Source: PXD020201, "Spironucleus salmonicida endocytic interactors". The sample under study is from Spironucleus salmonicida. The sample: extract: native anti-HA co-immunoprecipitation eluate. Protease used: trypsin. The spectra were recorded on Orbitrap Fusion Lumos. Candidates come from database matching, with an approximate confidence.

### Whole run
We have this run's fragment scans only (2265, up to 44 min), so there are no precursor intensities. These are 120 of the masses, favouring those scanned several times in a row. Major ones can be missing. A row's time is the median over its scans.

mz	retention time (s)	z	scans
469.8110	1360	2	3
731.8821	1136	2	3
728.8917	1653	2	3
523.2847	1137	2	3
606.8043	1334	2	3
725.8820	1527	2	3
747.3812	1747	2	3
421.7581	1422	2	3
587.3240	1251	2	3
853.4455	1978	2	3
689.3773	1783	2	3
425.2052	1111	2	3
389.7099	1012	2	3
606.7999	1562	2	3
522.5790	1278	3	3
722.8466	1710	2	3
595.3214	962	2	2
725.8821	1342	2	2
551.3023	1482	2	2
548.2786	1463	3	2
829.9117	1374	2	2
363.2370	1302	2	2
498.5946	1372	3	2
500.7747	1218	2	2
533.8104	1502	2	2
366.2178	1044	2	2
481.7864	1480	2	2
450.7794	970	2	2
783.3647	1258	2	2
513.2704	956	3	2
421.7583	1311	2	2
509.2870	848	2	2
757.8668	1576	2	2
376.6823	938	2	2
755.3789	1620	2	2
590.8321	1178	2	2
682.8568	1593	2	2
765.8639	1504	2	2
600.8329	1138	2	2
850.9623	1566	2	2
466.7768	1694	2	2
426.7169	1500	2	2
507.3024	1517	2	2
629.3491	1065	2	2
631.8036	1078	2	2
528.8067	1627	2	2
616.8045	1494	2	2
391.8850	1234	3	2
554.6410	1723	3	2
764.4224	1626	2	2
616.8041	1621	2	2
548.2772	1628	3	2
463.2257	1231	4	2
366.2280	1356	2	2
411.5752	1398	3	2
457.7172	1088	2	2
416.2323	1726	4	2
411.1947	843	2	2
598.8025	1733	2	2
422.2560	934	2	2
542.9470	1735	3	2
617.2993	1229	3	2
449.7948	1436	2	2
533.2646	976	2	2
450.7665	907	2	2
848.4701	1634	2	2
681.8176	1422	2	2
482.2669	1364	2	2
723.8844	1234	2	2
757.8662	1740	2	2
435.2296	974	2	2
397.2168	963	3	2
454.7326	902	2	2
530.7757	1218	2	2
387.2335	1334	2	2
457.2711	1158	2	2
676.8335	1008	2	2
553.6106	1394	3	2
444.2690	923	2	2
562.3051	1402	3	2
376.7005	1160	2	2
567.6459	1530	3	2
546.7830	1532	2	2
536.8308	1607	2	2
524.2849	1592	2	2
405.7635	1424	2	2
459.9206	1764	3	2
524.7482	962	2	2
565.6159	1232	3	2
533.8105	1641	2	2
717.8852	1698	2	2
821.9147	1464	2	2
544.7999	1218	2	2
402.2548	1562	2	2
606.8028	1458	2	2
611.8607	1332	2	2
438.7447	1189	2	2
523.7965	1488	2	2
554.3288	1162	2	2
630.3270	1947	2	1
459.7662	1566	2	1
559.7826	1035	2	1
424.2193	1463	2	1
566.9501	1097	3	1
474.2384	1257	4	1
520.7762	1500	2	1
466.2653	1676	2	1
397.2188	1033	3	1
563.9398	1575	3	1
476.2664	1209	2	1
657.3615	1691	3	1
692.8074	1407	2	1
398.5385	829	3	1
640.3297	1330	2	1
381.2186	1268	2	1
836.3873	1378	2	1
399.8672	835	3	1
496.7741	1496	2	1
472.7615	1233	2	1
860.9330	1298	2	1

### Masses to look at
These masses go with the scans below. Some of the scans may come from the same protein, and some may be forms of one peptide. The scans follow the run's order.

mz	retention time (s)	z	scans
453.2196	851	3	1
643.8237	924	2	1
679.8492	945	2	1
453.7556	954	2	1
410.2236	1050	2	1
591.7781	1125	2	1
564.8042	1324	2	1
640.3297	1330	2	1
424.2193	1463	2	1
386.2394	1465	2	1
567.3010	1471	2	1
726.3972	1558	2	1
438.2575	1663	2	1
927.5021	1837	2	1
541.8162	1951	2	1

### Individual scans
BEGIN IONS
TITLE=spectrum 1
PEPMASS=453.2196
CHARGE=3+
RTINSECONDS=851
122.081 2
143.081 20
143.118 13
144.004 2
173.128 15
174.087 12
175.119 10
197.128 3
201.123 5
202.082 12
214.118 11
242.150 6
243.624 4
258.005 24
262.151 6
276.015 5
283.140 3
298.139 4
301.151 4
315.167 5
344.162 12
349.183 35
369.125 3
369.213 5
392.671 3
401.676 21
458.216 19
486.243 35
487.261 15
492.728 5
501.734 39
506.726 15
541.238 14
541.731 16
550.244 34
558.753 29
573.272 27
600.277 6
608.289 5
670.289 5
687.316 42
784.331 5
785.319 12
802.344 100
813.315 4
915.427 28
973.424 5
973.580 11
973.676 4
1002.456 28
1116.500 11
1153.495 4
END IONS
Fragment ions: 143.081: b2, 173.128: int(SL-CO), 174.087: int(NS-CO), 175.119: y1, 201.123: int(SL), 202.082: int(NS), 214.118: int(VN), 242.150: b3, 243.624: y4++, 262.151: y2, 283.140: int(VNS-H2O), 301.151: int(VNS), 315.167: int(NSL), 344.162: y6++, 349.183: y3, 392.671: y7-H2O++, 401.676: y7++, 458.216: y8++, 486.243: y4, 492.728: y9-H2O++, 501.734: y9++, 550.244: y10-NH3++, 558.753: y10++, 573.272: y5, 608.289: y11++, 670.289: y6-NH3, 687.316: y6, 784.331: y7-H2O, 785.319: y7-NH3, 802.344: y7, 915.427: y8, 1002.456: y9, 1116.500: y10
Best hit: AAVNSLDNSHSSR - 0.99
From: DNA-directed RNA polymerase subunit (SS50377_11244, V6LVF5)

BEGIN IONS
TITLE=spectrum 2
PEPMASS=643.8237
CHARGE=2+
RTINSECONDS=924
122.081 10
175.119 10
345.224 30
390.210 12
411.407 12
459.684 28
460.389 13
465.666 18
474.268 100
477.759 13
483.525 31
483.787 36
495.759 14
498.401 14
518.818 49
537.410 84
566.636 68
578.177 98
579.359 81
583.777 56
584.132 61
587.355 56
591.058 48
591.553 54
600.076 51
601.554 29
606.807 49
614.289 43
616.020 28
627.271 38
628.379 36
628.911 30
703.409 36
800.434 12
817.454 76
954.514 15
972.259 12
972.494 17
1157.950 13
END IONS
Fragment ions: 175.119: y1, 390.210: y3, 477.759: y8++, 703.409: y6, 800.434: y7-NH3, 817.454: y7, 954.514: y8
Best hit: SSASHNSIISQR - 0.90
From: DNA-directed RNA polymerase subunit (SS50377_11244, V6LVF5)

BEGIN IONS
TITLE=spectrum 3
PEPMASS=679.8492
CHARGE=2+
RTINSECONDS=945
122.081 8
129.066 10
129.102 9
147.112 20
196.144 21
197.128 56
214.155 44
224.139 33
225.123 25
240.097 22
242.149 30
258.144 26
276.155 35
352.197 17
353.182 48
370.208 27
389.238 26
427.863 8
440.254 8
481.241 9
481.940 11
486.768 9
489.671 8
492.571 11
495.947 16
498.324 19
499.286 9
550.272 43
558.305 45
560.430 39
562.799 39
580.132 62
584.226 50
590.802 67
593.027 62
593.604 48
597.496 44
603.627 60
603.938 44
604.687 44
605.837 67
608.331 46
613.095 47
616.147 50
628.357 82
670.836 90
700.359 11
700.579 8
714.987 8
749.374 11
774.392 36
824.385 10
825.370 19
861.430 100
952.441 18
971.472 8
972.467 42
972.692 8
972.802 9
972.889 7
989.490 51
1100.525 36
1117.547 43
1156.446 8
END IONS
Fragment ions: 129.102: y1-H2O, 147.112: y1, 214.155: a2, 224.139: b2-H2O, 225.123: b2-NH3, 242.149: b2, 258.144: y2-H2O, 276.155: y2, 352.197: b3-H2O, 353.182: b3-NH3, 370.208: b3, 389.238: y3, 481.241: b4-NH3, 499.286: y4-H2O, 550.272: y9-H2O++, 670.836: parent-H2O++, 774.392: y6, 824.385: b7-H2O, 825.370: b7-NH3, 861.430: y7, 952.441: b8-H2O, 971.472: y8-H2O, 972.467: y8-NH3, 989.490: y8, 1100.525: y9-NH3, 1117.547: y9
Best hit: QLQQSQEQLEK - 0.99
From: DNA-directed RNA polymerase subunit (SS50377_11244, V6LVF5)

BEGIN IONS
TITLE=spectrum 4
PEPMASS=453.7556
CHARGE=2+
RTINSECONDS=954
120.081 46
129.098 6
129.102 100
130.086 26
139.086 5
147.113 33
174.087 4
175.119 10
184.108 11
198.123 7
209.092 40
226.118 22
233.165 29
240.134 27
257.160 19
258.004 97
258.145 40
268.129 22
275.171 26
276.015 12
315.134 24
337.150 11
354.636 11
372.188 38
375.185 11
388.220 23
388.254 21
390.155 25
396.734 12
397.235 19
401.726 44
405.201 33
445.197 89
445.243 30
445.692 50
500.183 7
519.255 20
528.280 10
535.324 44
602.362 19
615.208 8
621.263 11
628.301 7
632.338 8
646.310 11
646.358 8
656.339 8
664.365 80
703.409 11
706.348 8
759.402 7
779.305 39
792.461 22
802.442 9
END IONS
Fragment ions: 120.081: imm F, 129.102: y1-H2O, 130.086: y1-NH3, 147.113: y1, 226.118: b2-NH3, 257.160: y2-H2O, 258.145: y2-NH3, 275.171: y2, 372.188: b3, 388.220: y6-NH3++, 388.254: y3, 396.734: y6++, 445.243: parent-NH3++, 519.255: b4, 535.324: y4, 632.338: b5, 646.358: y5-H2O, 664.365: y5, 792.461: y6
Best hit: NKEFLQK - 0.99
From: DNA-directed RNA polymerase subunit (SS50377_11244, V6LVF5)

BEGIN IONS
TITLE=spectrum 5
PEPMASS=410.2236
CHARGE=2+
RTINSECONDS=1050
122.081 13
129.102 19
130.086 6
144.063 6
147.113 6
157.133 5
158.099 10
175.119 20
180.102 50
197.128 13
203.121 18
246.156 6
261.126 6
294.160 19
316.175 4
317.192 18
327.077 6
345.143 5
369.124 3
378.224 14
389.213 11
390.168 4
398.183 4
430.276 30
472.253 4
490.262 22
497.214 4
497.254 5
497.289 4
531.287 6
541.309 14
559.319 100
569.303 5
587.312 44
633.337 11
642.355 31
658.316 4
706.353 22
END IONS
Fragment ions: 175.119: y1, 197.128: b2-CH4SO, 246.156: y2, 261.126: b2, 317.192: y3, 378.224: parent-CH4SO++, 390.168: b3, 430.276: y4, 541.309: y5-H2O, 559.319: y5, 642.355: y6-CH4SO, 706.353: y6
Best hit: LM[Oxidation]ELAAR - 0.99
From: DNA-directed RNA polymerase subunit (SS50377_11244, V6LVF5)

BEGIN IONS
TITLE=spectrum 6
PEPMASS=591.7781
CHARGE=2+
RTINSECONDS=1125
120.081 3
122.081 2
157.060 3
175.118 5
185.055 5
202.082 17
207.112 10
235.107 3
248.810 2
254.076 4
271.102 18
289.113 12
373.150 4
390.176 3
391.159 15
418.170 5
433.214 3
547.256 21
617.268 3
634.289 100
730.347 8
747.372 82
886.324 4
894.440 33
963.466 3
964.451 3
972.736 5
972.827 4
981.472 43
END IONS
Fragment ions: 120.081: imm F, 175.118: y1, 185.055: b2-NH3, 202.082: b2, 207.112: int(SF-CO), 235.107: int(SF), 271.102: b3-H2O, 289.113: b3, 418.170: b4-H2O, 433.214: y4, 547.256: y5, 617.268: y6-NH3, 634.289: y6, 730.347: y7-NH3, 747.372: y7, 894.440: y8, 963.466: y9-H2O, 964.451: y9-NH3, 981.472: y9
Best hit: SNSFLSNNGSR - 0.99
From: DNA-directed RNA polymerase subunit (SS50377_11244, V6LVF5)

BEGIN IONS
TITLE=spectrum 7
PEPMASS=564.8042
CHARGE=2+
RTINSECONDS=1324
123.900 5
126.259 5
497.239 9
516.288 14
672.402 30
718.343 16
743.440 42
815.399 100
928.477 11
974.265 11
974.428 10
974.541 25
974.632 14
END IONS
Fragment ions: 516.288: y5, 718.343: y7, 815.399: y8, 928.477: y9
Best hit: VTLPSDGLNGR - 0.90
From: DNA-directed RNA polymerase subunit (SS50377_11244, V6LVF5)

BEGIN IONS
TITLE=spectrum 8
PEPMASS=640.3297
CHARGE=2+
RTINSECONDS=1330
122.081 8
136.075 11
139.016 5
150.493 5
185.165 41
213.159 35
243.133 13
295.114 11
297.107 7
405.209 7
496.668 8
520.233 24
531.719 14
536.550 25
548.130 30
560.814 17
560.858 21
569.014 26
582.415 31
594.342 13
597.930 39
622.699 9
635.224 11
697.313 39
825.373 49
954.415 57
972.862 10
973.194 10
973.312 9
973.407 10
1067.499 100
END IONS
Fragment ions: 136.075: imm Y, 185.165: a2, 213.159: b2, 243.133: int(LE), 405.209: y3, 697.313: y5, 825.373: y6, 954.415: y7, 1067.499: y8
Best hit: VILEQYETER - 0.99
From: DNA-directed RNA polymerase subunit (SS50377_11244, V6LVF5)

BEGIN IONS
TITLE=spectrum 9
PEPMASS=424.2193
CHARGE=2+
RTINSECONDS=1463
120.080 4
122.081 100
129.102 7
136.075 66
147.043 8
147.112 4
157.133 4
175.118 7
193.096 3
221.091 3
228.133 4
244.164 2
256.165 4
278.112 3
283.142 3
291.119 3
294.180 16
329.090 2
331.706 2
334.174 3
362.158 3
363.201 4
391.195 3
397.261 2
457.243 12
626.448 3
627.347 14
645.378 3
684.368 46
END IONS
Fragment ions: 120.080: imm F, 129.102: y1-H2O, 136.075: imm Y, 147.112: y1, 193.096: a2, 221.091: b2, 228.133: int(GGI), 278.112: b3, 294.180: y2, 334.174: y6-NH3++, 363.201: a4, 391.195: b4, 457.243: y3, 627.347: y5, 684.368: y6
Best hit: YGGIYFK - 0.99
From: DNA-directed RNA polymerase subunit (SS50377_11244, V6LVF5)

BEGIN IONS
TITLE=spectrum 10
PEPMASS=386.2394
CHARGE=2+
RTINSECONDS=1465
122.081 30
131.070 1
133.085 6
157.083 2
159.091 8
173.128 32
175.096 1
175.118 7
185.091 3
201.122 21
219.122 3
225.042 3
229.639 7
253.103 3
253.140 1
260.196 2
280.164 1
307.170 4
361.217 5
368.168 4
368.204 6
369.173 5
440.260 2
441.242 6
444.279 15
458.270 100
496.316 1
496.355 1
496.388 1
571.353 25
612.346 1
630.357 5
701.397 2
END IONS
Fragment ions: 173.128: a2, 175.118: y1, 185.091: int(PS), 201.122: b2, 229.639: y4++, 361.217: y3, 440.260: y4-H2O, 441.242: y4-NH3, 458.270: y4, 571.353: y5
Best hit: SLIPSVR - 0.98
From: Ribosomal protein S13 (SS50377_13328, V6LQJ8)

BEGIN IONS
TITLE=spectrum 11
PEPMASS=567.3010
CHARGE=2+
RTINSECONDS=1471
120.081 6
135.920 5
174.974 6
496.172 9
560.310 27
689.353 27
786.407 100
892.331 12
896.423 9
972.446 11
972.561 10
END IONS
Fragment ions: 120.081: imm F, 560.310: y5, 689.353: y6, 786.407: y7
Best hit: LSFPETVNAR - 0.90
From: DNA-directed RNA polymerase subunit (SS50377_11244, V6LVF5)

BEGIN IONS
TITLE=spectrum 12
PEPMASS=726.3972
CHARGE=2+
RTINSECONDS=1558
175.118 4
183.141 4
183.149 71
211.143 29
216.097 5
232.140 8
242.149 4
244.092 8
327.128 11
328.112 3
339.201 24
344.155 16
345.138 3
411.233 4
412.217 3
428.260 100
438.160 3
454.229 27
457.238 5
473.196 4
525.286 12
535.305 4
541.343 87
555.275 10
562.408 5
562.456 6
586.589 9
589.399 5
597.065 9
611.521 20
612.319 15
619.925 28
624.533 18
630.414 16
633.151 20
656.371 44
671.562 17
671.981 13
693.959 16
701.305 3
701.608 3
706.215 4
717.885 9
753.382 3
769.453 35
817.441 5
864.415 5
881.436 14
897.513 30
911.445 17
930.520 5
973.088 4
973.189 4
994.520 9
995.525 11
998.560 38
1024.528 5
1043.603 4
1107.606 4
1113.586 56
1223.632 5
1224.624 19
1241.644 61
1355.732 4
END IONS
Fragment ions: 175.118: y1, 183.149: a2, 211.143: b2, 232.140: y2, 242.149: int(IQ), 244.092: int(QD), 327.128: int(QDT-H2O), 339.201: b3, 345.138: int(QDT), 411.233: y4-NH3, 428.260: y4, 454.229: b4, 473.196: int(QDTQ), 541.343: y5, 555.275: b5, 612.319: y11-H2O++, 656.371: y6, 717.885: parent-NH3++, 769.453: y7, 897.513: y8, 911.445: b8, 998.560: y9, 1024.528: b9, 1113.586: y10, 1223.632: y11-H2O, 1224.624: y11-NH3, 1241.644: y11
Best hit: PIQDTQIDIPVGR - 0.99
From: DNA-directed RNA polymerase subunit (SS50377_11244, V6LVF5)
Looks chimeric with: TNQLIQAM[Oxidation]SLSTK, charge 2, m/z 725.88; its peaks: 216.097: b2, 344.155: b3, 457.238: b4, 535.305: y5, 753.382: y7, 881.436: y8, 994.520: y9, 1107.606: y10

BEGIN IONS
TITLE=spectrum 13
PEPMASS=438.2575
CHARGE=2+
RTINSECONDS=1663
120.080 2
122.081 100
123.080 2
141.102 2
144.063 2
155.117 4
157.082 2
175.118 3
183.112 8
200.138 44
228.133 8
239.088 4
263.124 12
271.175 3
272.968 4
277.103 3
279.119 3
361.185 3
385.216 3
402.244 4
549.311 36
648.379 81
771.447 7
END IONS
Fragment ions: 120.080: imm F, 175.118: y1, 200.138: a2, 228.133: b2, 271.175: y2-NH3, 361.185: int(VFN), 385.216: y3-NH3, 402.244: y3, 549.311: y4, 648.379: y5
Best hit: NIVFNLR - 0.85 / something unlisted - 0.15
From: DNA-directed RNA polymerase subunit (SS50377_11244, V6LVF5)

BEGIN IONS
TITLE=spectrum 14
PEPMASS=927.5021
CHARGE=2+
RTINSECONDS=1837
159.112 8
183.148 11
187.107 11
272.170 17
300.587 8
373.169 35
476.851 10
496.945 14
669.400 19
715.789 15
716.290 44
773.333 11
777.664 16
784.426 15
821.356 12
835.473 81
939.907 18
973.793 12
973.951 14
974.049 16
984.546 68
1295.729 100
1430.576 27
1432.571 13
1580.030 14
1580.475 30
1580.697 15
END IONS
Fragment ions: 159.112: a2, 187.107: b2, 272.170: y2, 373.169: int(ISGD), 669.400: y6, 784.426: y7, 984.546: y9, 1295.729: y12
Best hit: SVISGDPTISIDQLGVPR - 0.90
From: DNA-directed RNA polymerase subunit (SS50377_11244, V6LVF5)

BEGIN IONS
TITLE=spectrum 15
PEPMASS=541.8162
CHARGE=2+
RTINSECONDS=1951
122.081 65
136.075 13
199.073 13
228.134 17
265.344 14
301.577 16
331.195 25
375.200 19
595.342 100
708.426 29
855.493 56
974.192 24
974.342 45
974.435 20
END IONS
Fragment ions: 136.075: imm Y, 228.134: b2, 375.200: b3, 595.342: y5, 708.426: y6, 855.493: y7
Best hit: LNFITALYK - 0.90
From: DNA-directed RNA polymerase subunit (SS50377_11244, V6LVF5)

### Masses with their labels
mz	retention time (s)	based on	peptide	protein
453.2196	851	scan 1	AAVNSLDNSHSSR	DNA-directed RNA polymerase subunit (V6LVF5)
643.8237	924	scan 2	SSASHNSIISQR	DNA-directed RNA polymerase subunit (V6LVF5)
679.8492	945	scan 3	QLQQSQEQLEK	DNA-directed RNA polymerase subunit (V6LVF5)
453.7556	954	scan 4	NKEFLQK	DNA-directed RNA polymerase subunit (V6LVF5)
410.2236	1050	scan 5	LM[Oxidation]ELAAR	DNA-directed RNA polymerase subunit (V6LVF5)
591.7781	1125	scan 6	SNSFLSNNGSR	DNA-directed RNA polymerase subunit (V6LVF5)
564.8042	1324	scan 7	VTLPSDGLNGR	DNA-directed RNA polymerase subunit (V6LVF5)
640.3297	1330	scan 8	VILEQYETER	DNA-directed RNA polymerase subunit (V6LVF5)
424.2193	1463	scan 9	YGGIYFK	DNA-directed RNA polymerase subunit (V6LVF5)
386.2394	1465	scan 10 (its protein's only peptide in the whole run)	SLIPSVR	Ribosomal protein S13 (V6LQJ8) (rests on one peptide)
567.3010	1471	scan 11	LSFPETVNAR	DNA-directed RNA polymerase subunit (V6LVF5)
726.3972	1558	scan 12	PIQDTQIDIPVGR	DNA-directed RNA polymerase subunit (V6LVF5)
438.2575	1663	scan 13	NIVFNLR	DNA-directed RNA polymerase subunit (V6LVF5)
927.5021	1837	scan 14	SVISGDPTISIDQLGVPR	DNA-directed RNA polymerase subunit (V6LVF5)
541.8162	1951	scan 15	LNFITALYK	DNA-directed RNA polymerase subunit (V6LVF5)

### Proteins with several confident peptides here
- Scans 1, 2, 3, 4, 5, 6, 7, 8, 9, 11, 12, 13, 14 and 15: 14 peptides of DNA-directed RNA polymerase subunit (SS50377_11244, V6LVF5). These scans cover residues 2-14, 117-126, 143-151, 333-350, 356-372, 754-764, 1146-1152, 1260-1266, 1443-1449, 1516-1526, 1680-1690 and 1729-1753 of its 1787 residues.